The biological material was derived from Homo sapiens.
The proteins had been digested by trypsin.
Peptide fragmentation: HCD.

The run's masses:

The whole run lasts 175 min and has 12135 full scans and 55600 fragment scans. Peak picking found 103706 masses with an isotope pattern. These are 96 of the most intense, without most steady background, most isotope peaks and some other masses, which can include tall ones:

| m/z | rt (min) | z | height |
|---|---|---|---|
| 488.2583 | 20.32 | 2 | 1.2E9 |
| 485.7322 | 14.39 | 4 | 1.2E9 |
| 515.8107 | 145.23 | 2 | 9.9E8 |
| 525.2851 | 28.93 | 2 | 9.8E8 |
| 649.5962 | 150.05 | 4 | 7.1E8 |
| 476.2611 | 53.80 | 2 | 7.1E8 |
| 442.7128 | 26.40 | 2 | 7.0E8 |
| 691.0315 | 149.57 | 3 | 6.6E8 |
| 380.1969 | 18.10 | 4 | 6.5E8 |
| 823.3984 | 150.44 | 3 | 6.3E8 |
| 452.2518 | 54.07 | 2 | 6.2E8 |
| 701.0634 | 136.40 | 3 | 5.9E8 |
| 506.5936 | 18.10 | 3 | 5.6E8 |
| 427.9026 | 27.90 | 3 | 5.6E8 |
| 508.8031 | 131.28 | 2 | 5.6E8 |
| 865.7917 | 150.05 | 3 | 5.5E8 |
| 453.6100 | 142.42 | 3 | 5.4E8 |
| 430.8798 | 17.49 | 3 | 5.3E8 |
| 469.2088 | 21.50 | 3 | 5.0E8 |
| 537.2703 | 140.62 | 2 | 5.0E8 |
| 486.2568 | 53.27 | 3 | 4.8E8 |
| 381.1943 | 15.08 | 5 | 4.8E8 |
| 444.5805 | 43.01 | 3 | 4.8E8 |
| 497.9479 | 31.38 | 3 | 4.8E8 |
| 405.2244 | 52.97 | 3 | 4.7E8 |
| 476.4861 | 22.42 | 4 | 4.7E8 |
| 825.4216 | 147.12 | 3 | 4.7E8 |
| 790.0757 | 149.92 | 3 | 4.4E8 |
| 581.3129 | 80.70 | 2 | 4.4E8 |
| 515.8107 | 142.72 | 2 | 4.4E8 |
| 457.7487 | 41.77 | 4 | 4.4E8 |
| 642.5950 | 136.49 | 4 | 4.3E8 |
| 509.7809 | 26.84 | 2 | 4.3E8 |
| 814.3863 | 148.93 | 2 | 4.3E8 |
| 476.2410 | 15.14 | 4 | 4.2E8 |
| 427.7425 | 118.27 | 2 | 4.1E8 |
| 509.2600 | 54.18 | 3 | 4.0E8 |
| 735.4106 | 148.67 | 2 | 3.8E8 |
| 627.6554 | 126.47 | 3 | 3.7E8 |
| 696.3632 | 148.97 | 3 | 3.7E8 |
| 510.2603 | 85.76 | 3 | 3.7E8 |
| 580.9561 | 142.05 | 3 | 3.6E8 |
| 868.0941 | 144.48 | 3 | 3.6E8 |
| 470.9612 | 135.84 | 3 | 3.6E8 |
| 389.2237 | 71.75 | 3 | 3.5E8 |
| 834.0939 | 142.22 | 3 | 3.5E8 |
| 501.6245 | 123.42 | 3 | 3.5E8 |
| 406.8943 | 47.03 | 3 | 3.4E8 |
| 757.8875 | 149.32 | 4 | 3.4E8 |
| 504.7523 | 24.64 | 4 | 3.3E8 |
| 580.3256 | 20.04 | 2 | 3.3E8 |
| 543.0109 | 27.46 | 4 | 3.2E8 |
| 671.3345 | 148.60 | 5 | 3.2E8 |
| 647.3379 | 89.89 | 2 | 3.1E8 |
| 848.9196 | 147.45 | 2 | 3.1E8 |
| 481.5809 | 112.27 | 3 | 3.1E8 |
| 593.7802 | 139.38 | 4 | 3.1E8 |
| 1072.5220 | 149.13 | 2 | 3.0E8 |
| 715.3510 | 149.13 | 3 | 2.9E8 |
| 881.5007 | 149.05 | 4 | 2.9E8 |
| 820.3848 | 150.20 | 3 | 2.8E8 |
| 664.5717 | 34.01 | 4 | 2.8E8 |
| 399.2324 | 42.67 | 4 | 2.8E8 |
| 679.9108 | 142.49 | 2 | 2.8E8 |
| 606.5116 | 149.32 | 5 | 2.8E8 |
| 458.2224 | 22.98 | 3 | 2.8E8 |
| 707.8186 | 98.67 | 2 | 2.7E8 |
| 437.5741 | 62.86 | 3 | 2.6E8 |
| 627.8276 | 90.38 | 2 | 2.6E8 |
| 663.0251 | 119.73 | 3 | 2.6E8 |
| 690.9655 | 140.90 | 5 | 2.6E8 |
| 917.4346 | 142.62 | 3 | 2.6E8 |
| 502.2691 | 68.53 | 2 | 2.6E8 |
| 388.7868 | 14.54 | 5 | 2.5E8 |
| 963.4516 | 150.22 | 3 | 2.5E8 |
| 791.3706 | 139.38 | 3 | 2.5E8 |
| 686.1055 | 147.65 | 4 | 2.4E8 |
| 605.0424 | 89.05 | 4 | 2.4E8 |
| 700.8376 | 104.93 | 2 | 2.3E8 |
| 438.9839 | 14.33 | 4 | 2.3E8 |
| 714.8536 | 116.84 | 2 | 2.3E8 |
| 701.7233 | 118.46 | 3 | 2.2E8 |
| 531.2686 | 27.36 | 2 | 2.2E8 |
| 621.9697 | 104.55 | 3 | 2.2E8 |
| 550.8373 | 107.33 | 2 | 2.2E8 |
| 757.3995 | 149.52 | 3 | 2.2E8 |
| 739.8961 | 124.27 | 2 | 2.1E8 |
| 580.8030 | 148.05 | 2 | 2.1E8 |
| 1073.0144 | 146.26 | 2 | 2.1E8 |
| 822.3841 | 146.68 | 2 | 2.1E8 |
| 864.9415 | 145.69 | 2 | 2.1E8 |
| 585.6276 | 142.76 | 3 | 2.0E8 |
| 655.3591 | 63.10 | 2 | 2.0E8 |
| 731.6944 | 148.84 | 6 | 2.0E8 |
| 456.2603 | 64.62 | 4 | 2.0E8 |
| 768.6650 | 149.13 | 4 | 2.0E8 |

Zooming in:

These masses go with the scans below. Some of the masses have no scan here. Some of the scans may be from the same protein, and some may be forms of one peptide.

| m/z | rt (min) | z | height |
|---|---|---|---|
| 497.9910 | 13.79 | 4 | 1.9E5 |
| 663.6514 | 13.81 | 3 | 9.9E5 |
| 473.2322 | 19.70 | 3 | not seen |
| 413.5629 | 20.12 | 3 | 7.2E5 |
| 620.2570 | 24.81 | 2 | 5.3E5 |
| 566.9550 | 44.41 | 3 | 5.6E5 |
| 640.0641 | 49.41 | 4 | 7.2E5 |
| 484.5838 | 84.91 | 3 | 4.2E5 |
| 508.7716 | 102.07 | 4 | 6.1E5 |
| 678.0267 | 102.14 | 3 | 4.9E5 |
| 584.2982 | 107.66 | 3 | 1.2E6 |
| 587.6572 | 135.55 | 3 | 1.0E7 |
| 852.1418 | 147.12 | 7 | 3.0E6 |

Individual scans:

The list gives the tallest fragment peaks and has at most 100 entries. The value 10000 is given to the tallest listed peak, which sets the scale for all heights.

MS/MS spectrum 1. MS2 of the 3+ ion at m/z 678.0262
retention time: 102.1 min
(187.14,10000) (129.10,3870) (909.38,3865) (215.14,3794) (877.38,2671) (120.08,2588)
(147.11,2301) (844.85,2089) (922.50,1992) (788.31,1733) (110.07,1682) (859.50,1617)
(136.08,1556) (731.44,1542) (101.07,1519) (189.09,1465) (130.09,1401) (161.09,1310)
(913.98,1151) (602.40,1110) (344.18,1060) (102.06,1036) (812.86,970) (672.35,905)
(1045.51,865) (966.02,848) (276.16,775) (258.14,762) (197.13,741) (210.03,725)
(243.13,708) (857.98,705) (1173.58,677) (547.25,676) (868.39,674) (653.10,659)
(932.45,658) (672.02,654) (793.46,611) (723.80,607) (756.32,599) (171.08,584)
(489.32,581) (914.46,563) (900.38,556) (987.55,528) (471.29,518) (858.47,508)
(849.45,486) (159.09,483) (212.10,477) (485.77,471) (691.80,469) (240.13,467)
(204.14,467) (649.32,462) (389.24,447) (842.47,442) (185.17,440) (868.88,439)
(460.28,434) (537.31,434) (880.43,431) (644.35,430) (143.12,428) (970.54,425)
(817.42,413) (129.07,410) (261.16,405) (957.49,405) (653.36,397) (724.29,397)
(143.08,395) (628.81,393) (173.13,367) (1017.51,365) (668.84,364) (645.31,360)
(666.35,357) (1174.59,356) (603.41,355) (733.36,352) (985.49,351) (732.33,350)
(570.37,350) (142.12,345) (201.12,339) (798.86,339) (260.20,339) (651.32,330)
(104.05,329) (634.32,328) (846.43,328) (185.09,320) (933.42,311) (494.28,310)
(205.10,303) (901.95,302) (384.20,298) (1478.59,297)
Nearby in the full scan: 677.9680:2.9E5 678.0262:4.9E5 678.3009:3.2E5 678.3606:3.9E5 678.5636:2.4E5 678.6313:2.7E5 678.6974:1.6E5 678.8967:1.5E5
Annotated peaks:
  147.11 y1+
  489.32 y4+
  602.40 y5+
  731.44 y6+
  859.50 y7+
  987.55 y8+
  494.28 y8++
  793.46 y13++
  857.98 y14++
  922.50 y15++
  966.02 y16++
  644.35 y16+++
  189.09 b2+
  732.33 b6+
  932.45 b8+
  1045.51 b9+
  1173.58 b10+
  651.32 b11++
  129.10 y1-H2O+
  130.09 y1-NH3+
  842.47 y7-NH3+
  970.54 y8-NH3+
  485.77 y8-NH3++
  913.98 y15-NH3++
  957.49 y16-NH3++
  171.08 b2-H2O+
  161.09 a2+
  672.02 precursor-H2O+++
  672.35 precursor-NH3+++
  101.07 immonium Q
  102.06 immonium E
Candidate sequences: {"TSEEERISLQQELSRVK": "secure"}
Source protein: Golgin subfamily A member 4 (GOLGA4, Q13439)

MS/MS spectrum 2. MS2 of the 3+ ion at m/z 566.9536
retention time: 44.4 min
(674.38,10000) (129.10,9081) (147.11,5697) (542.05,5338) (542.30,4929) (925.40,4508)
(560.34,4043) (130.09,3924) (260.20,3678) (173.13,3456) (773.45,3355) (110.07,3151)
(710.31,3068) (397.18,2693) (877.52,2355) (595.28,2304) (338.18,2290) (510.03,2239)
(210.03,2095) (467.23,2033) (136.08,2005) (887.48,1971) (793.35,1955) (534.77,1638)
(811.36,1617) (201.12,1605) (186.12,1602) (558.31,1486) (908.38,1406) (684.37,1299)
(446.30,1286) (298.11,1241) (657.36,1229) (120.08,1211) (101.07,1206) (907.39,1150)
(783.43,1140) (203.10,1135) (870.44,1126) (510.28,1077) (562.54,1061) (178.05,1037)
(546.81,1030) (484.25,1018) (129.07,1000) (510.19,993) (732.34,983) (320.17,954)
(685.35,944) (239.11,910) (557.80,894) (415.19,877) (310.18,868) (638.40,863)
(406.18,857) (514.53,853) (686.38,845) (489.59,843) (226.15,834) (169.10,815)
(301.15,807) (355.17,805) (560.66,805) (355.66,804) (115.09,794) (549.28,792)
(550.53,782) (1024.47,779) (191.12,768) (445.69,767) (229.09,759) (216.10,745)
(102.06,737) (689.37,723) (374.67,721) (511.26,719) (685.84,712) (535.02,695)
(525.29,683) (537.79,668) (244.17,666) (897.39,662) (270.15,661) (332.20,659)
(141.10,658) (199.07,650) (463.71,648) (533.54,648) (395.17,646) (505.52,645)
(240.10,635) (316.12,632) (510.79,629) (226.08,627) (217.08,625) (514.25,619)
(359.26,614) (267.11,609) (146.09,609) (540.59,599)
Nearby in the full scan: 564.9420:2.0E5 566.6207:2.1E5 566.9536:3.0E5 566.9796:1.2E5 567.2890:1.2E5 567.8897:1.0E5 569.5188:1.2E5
Annotated peaks:
  147.11 y1+
  260.20 y2+
  359.26 y3+
  446.30 y4+
  560.34 y5+
  674.38 y6+
  773.45 y7+
  887.48 y8+
  201.12 b2+
  338.18 b3+
  467.23 b4+
  595.28 b5+
  710.31 b6+
  355.66 b6++
  811.36 b7+
  406.18 b7++
  925.40 b8+
  1024.47 b9+
  129.10 y1-H2O+
  130.09 y1-NH3+
  657.36 y6-NH3+
  320.17 b3-H2O+
  793.35 b7-H2O+
  397.18 b7-H2O++
  907.39 b8-H2O+
  908.38 b8-NH3+
  173.13 a2+
  199.07 internal DT-H2O
  216.10 internal TN
  217.08 internal DT
  229.09 internal NN
  239.11 internal HE-CO
  267.11 internal HE
  298.11 internal NNS-H2O
  301.15 internal NSV
  316.12 internal NNS
  415.19 internal VNNS
  510.19 internal HEQD
  101.07 immonium Q
  102.06 immonium E
  110.07 immonium H
Candidate sequences: {"SIHEQDTNVNNSVLK as its M+1 isotope": "secure"}
Source protein: BTB/POZ domain-containing protein 8 (BTBD8, Q5XKL5)

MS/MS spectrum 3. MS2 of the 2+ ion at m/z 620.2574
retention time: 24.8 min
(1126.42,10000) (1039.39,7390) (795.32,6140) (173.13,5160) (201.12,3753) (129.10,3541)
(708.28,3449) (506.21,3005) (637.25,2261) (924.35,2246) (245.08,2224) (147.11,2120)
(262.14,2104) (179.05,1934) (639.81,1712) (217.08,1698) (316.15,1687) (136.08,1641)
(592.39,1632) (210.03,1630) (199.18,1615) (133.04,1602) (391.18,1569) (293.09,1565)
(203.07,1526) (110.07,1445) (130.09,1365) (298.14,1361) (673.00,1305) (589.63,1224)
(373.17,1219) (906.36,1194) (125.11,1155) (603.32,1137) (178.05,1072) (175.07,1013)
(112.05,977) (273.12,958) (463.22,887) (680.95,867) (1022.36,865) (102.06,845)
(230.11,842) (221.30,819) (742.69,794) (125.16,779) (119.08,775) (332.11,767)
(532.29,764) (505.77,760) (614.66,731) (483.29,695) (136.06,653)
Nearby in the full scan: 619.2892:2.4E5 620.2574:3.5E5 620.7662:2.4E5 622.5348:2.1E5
Annotated peaks:
  147.11 y1+
  262.14 y2+
  391.18 y3+
  506.21 y4+
  637.25 y5+
  708.28 y6+
  795.32 y7+
  924.35 y8+
  1039.39 y9+
  1126.42 y10+
  201.12 b2+
  316.15 b3+
  129.10 y1-H2O+
  130.09 y1-NH3+
  373.17 y3-H2O+
  906.36 y8-H2O+
  1022.36 y9-NH3+
  298.14 b3-H2O+
  173.13 a2+
  175.07 internal SD-CO
  203.07 internal SD
  217.08 internal ES
  245.08 internal DE
  332.11 internal SDE
  102.06 immonium E
Candidate sequences: {"LSDESAMDEDK": "secure"}
Source protein: BTB/POZ domain-containing protein 8 (BTBD8, Q5XKL5)

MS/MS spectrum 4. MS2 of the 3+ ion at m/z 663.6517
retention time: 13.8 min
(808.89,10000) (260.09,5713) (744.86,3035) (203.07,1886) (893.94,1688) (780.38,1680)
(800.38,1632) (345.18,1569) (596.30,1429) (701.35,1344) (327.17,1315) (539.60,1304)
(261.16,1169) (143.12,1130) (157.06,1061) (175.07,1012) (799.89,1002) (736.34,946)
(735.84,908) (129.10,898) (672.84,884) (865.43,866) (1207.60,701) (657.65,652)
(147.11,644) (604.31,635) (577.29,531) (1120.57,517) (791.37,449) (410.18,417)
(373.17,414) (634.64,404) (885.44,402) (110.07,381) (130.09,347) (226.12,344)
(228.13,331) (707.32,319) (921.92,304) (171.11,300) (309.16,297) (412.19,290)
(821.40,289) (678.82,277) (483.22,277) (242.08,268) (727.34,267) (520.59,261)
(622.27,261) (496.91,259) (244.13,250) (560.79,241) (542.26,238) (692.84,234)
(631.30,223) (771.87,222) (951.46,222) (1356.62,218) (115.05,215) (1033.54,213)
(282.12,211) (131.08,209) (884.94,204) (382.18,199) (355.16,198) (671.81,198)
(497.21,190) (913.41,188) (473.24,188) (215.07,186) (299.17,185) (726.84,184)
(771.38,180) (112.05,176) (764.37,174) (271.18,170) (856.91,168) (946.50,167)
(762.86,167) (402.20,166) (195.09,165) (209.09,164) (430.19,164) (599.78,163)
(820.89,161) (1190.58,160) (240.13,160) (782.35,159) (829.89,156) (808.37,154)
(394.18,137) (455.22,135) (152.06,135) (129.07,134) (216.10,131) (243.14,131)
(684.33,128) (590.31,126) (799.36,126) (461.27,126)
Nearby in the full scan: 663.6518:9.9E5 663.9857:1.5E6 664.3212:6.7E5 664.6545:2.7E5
Annotated peaks:
  147.11 y1+
  261.16 y2+
  131.08 y2++
  461.27 y4+
  946.50 y8+
  1033.54 y9+
  1120.57 y10+
  560.79 y10++
  1207.60 y11+
  604.31 y11++
  672.84 y12++
  701.35 y13++
  744.86 y14++
  780.38 y15++
  808.89 y16++
  865.43 y17++
  577.29 y17+++
  893.94 y18++
  596.30 y18+++
  951.46 y19++
  634.64 y19+++
  203.07 b2+
  260.09 b3+
  373.17 b4+
  430.19 b5+
  782.35 b9+
  808.37 b17++
  921.92 b19++
  129.10 y1-H2O+
  130.09 y1-NH3+
  243.14 y2-H2O+
  244.13 y2-NH3+
  1190.58 y11-NH3+
  692.84 y13-NH3++
  736.34 y14-NH3++
  771.38 y15-H2O++
  771.87 y15-NH3++
  799.89 y16-H2O++
  800.38 y16-NH3++
  856.91 y17-NH3++
  884.94 y18-H2O++
  885.44 y18-NH3++
  242.08 b3-H2O+
  355.16 b4-H2O+
  412.19 b5-H2O+
  483.22 b6-H2O+
  799.36 b17-H2O++
  913.41 b19-NH3++
  175.07 a2+
  345.18 a4+
  402.20 a5+
  657.65 precursor-H2O+++
  129.07 internal GA
  143.12 internal GL-CO
  171.11 internal GL
  195.09 internal GH
  216.10 internal TN
  228.13 internal IN
  282.12 internal SGH
  299.17 internal GLGA
  110.07 immonium H
Candidate sequences: {"SDGLGASGHSSSTNRNSINK": "secure"}
Source protein: BTB/POZ domain-containing protein 8 (BTBD8, Q5XKL5)

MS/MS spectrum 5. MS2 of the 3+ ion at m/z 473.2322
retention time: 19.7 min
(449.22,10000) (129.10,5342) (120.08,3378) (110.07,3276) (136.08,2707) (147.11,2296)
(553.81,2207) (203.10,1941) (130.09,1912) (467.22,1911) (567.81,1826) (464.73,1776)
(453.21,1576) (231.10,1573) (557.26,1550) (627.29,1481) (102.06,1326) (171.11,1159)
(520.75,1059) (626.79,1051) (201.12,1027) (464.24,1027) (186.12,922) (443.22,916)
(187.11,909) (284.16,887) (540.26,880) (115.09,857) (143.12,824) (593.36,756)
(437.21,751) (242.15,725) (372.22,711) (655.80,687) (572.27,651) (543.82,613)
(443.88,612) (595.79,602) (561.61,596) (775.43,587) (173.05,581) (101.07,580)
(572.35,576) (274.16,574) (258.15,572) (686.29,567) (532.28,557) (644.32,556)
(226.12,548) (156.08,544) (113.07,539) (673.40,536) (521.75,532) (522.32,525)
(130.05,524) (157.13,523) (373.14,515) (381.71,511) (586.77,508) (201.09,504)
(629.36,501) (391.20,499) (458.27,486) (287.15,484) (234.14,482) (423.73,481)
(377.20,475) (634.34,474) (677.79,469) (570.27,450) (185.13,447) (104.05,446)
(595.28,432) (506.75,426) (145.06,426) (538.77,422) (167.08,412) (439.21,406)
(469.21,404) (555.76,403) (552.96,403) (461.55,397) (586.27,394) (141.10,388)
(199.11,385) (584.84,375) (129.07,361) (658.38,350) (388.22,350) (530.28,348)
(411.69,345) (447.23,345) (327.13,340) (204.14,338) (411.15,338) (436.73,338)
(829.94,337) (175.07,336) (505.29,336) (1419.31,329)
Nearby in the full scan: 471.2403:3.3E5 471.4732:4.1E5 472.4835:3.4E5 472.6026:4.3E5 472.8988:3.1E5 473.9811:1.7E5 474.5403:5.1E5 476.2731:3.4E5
Annotated peaks: nothing assigned
Candidate sequences: unidentified

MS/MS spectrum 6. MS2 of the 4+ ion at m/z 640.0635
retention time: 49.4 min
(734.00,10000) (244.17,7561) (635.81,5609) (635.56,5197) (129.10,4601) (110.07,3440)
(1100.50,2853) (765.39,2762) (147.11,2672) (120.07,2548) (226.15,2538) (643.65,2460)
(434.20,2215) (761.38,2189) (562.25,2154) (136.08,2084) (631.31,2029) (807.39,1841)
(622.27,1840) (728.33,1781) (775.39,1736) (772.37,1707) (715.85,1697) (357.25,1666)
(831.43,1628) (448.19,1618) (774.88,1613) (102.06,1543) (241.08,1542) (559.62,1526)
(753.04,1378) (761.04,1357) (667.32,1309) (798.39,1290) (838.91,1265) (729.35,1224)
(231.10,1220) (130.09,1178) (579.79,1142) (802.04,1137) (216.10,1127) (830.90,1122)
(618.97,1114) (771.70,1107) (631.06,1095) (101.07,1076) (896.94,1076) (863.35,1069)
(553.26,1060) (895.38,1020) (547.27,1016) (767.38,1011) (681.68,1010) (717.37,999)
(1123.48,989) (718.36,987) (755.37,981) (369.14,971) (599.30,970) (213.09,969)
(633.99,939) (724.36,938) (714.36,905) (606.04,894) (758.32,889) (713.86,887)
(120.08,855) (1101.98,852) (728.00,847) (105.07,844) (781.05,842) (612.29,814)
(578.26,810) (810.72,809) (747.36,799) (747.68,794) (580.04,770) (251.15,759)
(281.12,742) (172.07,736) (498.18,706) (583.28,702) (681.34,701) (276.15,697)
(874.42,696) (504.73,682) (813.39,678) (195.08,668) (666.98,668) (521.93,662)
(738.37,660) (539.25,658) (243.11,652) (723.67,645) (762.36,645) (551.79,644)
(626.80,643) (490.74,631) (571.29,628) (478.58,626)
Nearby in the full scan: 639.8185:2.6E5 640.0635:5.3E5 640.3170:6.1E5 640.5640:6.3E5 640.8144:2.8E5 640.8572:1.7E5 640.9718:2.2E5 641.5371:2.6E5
Annotated peaks:
  147.11 y1+
  244.17 y2+
  357.25 y3+
  717.37 y12++
  478.58 y12+++
  774.88 y13++
  831.43 y14++
  781.05 y19+++
  216.10 b2+
  758.32 b6+
  895.38 b7+
  448.19 b7++
  504.73 b8++
  1123.48 b9+
  562.25 b9++
  1100.50 b18++
  734.00 b18+++
  771.70 b19+++
  129.10 y1-H2O+
  130.09 y1-NH3+
  226.15 y2-H2O+
  553.26 b9-H2O++
  635.56 precursor-NH3++++
  101.07 immonium Q
  102.06 immonium E
  110.07 immonium H
  635.81 precursor-NH3++++ 13C
  775.39 y13++ 13C
Candidate sequences: {"SQERPC(cam)HLDLHQREPNSDIPK as its M+1 isotope": "probable"}
Source protein: BTB/POZ domain-containing protein 8 (BTBD8, Q5XKL5)

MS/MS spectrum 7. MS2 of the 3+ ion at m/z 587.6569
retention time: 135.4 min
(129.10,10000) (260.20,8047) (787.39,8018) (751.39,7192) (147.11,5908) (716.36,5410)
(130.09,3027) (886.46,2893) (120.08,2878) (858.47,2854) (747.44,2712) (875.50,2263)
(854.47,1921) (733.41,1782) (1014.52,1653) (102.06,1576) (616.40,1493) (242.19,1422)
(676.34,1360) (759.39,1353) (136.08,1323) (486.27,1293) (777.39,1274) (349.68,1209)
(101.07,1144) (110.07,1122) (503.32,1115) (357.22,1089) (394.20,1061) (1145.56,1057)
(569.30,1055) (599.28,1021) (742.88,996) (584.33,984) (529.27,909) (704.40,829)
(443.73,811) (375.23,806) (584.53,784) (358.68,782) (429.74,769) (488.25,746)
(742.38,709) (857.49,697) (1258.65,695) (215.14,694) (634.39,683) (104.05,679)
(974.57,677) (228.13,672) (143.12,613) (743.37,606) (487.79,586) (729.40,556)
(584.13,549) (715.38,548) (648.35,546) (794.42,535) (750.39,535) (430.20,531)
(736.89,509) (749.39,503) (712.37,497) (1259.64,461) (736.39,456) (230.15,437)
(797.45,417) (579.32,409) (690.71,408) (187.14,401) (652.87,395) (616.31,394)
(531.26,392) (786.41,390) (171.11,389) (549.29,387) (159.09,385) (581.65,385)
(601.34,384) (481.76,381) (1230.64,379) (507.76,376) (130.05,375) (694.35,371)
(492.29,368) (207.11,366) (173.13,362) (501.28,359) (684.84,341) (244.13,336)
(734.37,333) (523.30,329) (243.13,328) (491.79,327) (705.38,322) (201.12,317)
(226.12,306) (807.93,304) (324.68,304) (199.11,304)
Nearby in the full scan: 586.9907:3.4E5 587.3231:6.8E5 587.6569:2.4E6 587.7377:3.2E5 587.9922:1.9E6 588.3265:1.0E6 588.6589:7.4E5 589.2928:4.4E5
Annotated peaks:
  147.11 y1+
  260.20 y2+
  503.32 y4+
  616.40 y5+
  747.44 y6+
  875.50 y7+
  974.57 y8+
  487.79 y8++
  523.30 y9++
  486.27 b4+
  716.36 b6+
  358.68 b6++
  787.39 b7+
  394.20 b7++
  886.46 b8+
  443.73 b8++
  1014.52 b9+
  507.76 b9++
  1145.56 b10+
  1258.65 b11+
  751.39 b13++
  807.93 b14++
  129.10 y1-H2O+
  130.09 y1-NH3+
  242.19 y2-H2O+
  357.22 y3-H2O+
  857.49 y7-H2O+
  858.47 y7-NH3+
  429.74 y7-NH3++
  794.42 y14-NH3++
  569.30 b5-H2O+
  349.68 b6-H2O++
  742.38 b13-H2O++
  742.88 b13-NH3++
  581.65 precursor-H2O+++
  143.12 internal AV-CO
  171.11 internal AV
  173.13 internal TV-CO
  201.12 internal TV
  228.13 internal VQ
  244.13 internal KD
  501.28 internal QMLK
  101.07 immonium Q
  102.06 immonium E
  104.05 immonium M
Candidate sequences: {"RTVETEAVQMLKDIK": "secure"}
Source protein: Serine/threonine-protein phosphatase 2A 56 kDa regulatory subunit delta isoform (PPP2R5D, Q14738)

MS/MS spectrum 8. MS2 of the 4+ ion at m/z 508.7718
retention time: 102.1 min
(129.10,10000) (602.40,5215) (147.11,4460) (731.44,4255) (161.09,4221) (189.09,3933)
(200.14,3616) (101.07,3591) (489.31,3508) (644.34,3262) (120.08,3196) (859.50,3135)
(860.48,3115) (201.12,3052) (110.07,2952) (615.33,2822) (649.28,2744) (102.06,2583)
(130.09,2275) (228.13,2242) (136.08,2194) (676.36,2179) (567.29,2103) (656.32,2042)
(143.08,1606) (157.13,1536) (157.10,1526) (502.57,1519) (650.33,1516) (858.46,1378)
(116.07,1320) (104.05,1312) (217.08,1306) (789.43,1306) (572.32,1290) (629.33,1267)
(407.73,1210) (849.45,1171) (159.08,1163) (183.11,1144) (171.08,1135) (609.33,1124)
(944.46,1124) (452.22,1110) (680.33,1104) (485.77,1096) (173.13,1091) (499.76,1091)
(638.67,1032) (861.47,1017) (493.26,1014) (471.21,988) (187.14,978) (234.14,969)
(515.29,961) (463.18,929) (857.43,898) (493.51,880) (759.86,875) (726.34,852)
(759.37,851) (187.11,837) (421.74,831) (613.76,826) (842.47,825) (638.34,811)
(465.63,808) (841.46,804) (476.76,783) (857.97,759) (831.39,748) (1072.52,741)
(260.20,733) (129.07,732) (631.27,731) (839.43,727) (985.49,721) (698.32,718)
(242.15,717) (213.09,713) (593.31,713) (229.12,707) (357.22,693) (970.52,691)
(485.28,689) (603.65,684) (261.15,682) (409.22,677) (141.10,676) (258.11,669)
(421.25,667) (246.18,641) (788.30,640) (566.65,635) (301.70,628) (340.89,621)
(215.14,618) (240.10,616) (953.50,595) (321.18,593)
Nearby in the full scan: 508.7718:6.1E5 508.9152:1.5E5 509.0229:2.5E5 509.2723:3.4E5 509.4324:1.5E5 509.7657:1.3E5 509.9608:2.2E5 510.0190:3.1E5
The same neutral mass as scan 1, at another charge and at about the same time. The peaks in common include that scan's b2+, y1+, y4+, y5+, y6+, y7+, y14++ and y16+++.
Annotated peaks:
  147.11 y1+
  246.18 y2+
  489.31 y4+
  602.40 y5+
  301.70 y5++
  731.44 y6+
  859.50 y7+
  857.97 y14++
  572.32 y14+++
  615.33 y15+++
  644.34 y16+++
  189.09 b2+
  129.10 y1-H2O+
  130.09 y1-NH3+
  357.22 y6-H2O++
  842.47 y7-NH3+
  421.25 y7-H2O++
  421.74 y7-NH3++
  970.52 y8-NH3+
  485.28 y8-H2O++
  485.77 y8-NH3++
  849.45 y14-NH3++
  171.08 b2-H2O+
  161.09 a2+
  101.07 immonium Q
  102.06 immonium E
Candidate sequences: {"TSEEERISLQQELSRVK": "secure"}
Source protein: Golgin subfamily A member 4 (GOLGA4, Q13439)

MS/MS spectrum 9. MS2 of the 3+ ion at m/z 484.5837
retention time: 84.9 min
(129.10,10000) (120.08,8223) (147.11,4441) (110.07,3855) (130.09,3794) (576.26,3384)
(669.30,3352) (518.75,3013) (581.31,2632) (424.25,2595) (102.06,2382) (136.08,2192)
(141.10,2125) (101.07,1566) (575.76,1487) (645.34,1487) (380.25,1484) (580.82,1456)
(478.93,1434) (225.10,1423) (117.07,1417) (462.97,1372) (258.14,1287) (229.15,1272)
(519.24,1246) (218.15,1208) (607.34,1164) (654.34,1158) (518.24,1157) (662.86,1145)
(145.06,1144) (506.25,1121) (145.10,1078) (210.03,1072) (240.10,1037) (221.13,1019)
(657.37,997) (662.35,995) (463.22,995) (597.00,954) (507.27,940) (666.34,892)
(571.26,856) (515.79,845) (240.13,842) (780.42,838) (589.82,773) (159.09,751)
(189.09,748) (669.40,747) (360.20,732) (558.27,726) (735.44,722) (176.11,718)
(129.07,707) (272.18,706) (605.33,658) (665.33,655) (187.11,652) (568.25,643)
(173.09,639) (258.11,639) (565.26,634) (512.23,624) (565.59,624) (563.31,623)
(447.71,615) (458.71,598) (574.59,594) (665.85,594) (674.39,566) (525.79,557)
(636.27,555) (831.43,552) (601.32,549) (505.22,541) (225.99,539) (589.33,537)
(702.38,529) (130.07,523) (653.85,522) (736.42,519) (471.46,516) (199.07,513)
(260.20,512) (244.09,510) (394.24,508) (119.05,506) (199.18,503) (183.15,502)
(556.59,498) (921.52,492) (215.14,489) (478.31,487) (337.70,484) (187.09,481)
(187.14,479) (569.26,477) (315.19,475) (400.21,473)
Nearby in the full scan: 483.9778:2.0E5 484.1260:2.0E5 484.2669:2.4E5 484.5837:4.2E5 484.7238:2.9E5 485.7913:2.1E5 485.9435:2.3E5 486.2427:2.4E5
Annotated peaks:
  147.11 y1+
  218.15 y2+
  478.31 y4+
  607.34 y5+
  735.44 y6+
  525.79 y9++
  589.82 y10++
  654.34 y11++
  145.06 b2+
  129.10 y1-H2O+
  130.09 y1-NH3+
  589.33 y5-H2O+
  580.82 y10-H2O++
  581.31 y10-NH3++
  645.34 y11-H2O++
  117.07 a2+
  101.07 immonium Q
  102.06 immonium E
  120.08 immonium F
Candidate sequences: {"GSEQESVKEFLAK": "secure"}
Source protein: cAMP-dependent protein kinase catalytic subunit alpha (PRKACA, P17612)

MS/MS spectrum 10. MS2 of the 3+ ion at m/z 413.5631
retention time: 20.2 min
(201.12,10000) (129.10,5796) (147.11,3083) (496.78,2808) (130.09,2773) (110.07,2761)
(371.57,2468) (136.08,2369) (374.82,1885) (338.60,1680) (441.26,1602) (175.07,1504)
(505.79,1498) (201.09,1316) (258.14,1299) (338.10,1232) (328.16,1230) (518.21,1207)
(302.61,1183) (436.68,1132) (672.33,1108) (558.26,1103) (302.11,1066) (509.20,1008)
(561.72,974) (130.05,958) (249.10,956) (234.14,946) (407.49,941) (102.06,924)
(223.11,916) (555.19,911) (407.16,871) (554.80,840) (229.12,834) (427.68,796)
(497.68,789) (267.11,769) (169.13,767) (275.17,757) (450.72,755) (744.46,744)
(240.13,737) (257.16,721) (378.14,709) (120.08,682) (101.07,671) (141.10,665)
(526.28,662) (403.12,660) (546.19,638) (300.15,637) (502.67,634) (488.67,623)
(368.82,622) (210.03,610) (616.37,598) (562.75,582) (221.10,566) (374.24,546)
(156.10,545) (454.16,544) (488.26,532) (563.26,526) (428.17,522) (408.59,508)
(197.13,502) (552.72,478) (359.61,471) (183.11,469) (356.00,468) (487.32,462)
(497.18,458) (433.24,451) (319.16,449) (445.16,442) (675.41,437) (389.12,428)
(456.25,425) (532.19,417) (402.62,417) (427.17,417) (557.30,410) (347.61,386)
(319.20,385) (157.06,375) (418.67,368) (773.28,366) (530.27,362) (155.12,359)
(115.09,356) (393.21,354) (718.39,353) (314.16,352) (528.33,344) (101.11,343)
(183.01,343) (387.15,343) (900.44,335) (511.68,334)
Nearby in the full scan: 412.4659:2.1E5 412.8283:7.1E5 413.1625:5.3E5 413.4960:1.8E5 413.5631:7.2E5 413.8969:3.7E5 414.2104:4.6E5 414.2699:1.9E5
Annotated peaks:
  147.11 y1+
  275.17 y2+
  374.24 y3+
  487.32 y4+
  616.37 y5+
  744.46 y6+
  441.26 y7++
  505.79 y8++
  229.12 b2+
  129.10 y1-H2O+
  130.09 y1-NH3+
  257.16 y2-H2O+
  258.14 y2-NH3+
  496.78 y8-H2O++
  201.12 a2+
  101.07 immonium Q
  101.11 immonium K
  102.06 immonium E
  110.07 immonium H
Candidate sequences: {"DIEHKELVQK": "secure"}
Source protein: Golgin subfamily A member 4 (GOLGA4, Q13439)
Probable co-eluting peptide: GERQSPVDIDTHTAK [z=4] - y3+ 319.20, y5+ 557.30, b5+ 558.26, y6+ 672.33, y8+ 900.44

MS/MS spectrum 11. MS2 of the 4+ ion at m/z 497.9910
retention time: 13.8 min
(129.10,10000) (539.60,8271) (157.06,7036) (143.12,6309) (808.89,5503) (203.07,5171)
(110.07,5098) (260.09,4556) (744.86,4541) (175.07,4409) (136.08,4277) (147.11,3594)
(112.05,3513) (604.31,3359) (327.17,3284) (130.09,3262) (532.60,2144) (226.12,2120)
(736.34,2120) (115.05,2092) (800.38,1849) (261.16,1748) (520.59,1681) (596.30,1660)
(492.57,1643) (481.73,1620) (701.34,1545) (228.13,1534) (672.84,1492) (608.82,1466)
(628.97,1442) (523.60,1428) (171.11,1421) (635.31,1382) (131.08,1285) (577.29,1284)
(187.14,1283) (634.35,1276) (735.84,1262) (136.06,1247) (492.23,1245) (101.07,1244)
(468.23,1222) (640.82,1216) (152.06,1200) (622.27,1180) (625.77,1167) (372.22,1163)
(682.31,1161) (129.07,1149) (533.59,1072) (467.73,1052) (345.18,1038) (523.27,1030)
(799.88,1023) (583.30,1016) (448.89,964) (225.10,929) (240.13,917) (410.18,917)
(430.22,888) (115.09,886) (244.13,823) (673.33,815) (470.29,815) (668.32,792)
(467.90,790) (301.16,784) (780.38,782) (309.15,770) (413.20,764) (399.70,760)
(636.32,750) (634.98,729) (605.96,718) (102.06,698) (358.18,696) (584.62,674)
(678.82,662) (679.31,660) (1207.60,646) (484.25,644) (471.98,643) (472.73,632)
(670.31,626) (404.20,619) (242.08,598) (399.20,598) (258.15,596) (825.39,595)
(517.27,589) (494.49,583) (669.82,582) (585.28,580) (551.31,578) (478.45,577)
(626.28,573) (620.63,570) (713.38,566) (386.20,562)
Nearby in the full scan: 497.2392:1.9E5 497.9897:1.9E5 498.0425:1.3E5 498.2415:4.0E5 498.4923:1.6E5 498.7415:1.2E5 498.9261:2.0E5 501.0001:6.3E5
Same neutral mass as scan 4, in a different charge state and at about the same time. Shared peaks include that scan's y11++, y12++, y13++, y14++, y15++, y16++, y17+++ and y18+++.
Annotated peaks:
  147.11 y1+
  261.16 y2+
  131.08 y2++
  1207.60 y11+
  604.31 y11++
  672.84 y12++
  448.89 y12+++
  701.34 y13++
  467.90 y13+++
  744.86 y14++
  780.38 y15++
  520.59 y15+++
  808.89 y16++
  539.60 y16+++
  577.29 y17+++
  596.30 y18+++
  203.07 b2+
  260.09 b3+
  129.10 y1-H2O+
  130.09 y1-NH3+
  244.13 y2-NH3+
  799.88 y16-H2O++
  800.38 y16-NH3++
  242.08 b3-H2O+
  175.07 a2+
  101.07 internal GA-CO
  129.07 internal GA
  143.12 internal GL-CO
  171.11 internal GL
  225.10 internal HS
  228.13 internal IN
  358.18 internal RNS
  110.07 immonium H
  468.23 y13+++ 13C
Candidate sequences: {"SDGLGASGHSSSTNRNSINK": "secure"}
Source protein: BTB/POZ domain-containing protein 8 (BTBD8, Q5XKL5)

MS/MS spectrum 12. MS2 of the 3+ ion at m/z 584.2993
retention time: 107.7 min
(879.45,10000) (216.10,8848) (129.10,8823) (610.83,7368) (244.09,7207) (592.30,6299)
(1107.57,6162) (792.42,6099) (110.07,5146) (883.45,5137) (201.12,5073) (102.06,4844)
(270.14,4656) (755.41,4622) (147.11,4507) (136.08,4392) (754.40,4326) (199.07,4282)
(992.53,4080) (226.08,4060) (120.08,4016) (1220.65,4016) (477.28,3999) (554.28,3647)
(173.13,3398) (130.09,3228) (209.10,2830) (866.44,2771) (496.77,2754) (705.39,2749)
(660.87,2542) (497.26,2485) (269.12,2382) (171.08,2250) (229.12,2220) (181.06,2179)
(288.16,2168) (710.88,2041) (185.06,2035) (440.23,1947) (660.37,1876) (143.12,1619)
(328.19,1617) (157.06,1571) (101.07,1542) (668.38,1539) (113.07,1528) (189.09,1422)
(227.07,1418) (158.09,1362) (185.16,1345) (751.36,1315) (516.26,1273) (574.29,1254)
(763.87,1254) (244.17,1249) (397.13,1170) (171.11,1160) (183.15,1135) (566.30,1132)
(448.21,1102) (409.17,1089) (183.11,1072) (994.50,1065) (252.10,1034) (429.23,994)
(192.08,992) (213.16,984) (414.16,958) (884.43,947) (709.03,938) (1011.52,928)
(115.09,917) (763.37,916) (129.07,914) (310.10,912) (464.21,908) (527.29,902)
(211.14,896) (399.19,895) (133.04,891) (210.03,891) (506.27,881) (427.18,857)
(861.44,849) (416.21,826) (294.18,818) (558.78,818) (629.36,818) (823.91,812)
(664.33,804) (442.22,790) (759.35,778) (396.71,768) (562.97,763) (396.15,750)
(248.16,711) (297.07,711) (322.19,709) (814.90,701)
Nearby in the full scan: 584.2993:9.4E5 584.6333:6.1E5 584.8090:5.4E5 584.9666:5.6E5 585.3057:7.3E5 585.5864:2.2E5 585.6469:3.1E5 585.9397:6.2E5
Annotated peaks:
  147.11 y1+
  477.28 y4+
  592.30 y5+
  705.39 y6+
  792.42 y7+
  396.71 y7++
  879.45 y8+
  440.23 y8++
  992.53 y9+
  496.77 y9++
  1107.57 y10+
  554.28 y10++
  1220.65 y11+
  610.83 y11++
  660.37 y12++
  710.88 y13++
  754.40 y14++
  244.09 b2+
  759.35 b7+
  129.10 y1-H2O+
  130.09 y1-NH3+
  574.29 y5-H2O+
  861.44 y8-H2O+
  226.08 b2-H2O+
  227.07 b2-NH3+
  414.16 b4-H2O+
  216.10 a2+
  171.08 internal ST-H2O
  173.13 internal TV-CO
  183.11 internal TV-H2O
  185.16 internal VL-CO
  189.09 internal ST
  201.12 internal TV
  213.16 internal VL
  229.12 internal LD
  270.14 internal STV-H2O
  288.16 internal STV
  328.19 internal VLD
  429.23 internal TVLD
  102.06 immonium E
  660.87 y12++ 13C
Candidate sequences: {"NESTVLDLSSIDSSRK": "secure"}
Source protein: BTB/POZ domain-containing protein 8 (BTBD8, Q5XKL5)

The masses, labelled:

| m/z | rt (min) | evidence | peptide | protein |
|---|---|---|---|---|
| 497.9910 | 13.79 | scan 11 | SDGLGASGHSSSTNRNSINK | BTBD8 |
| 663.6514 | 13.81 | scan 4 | SDGLGASGHSSSTNRNSINK | BTBD8 |
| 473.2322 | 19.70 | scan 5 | no label | - |
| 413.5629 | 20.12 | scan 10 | DIEHKELVQK | GOLGA4 |
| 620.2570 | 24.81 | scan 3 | LSDESAMDEDK | BTBD8 |
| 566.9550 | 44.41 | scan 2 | SIHEQDTNVNNSVLK as its M+1 isotope | BTBD8 |
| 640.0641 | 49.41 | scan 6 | SQERPC(cam)HLDLHQREPNSDIPK as its M+1 isotope | BTBD8 |
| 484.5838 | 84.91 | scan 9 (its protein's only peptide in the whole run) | GSEQESVKEFLAK | PRKACA (rests on one peptide) |
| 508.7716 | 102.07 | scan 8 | TSEEERISLQQELSRVK | GOLGA4 |
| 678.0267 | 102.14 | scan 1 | TSEEERISLQQELSRVK | GOLGA4 |
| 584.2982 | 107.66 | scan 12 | NESTVLDLSSIDSSRK | BTBD8 |
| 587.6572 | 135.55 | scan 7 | RTVETEAVQMLKDIK | PPP2R5D |
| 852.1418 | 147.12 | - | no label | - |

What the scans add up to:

- Scans 1, 8 and 10: 2 peptides of Golgin subfamily A member 4 (GOLGA4, Q13439). These scans cover residues 447-463 and 1556-1565 of its 2230 residues.
- Scans 2, 3, 4, 6, 11 and 12: 5 peptides of BTB/POZ domain-containing protein 8 (BTBD8, Q5XKL5). These scans cover residues 581-600, 803-817, 1179-1189, 1510-1525 and 1579-1599 of its 1792 residues.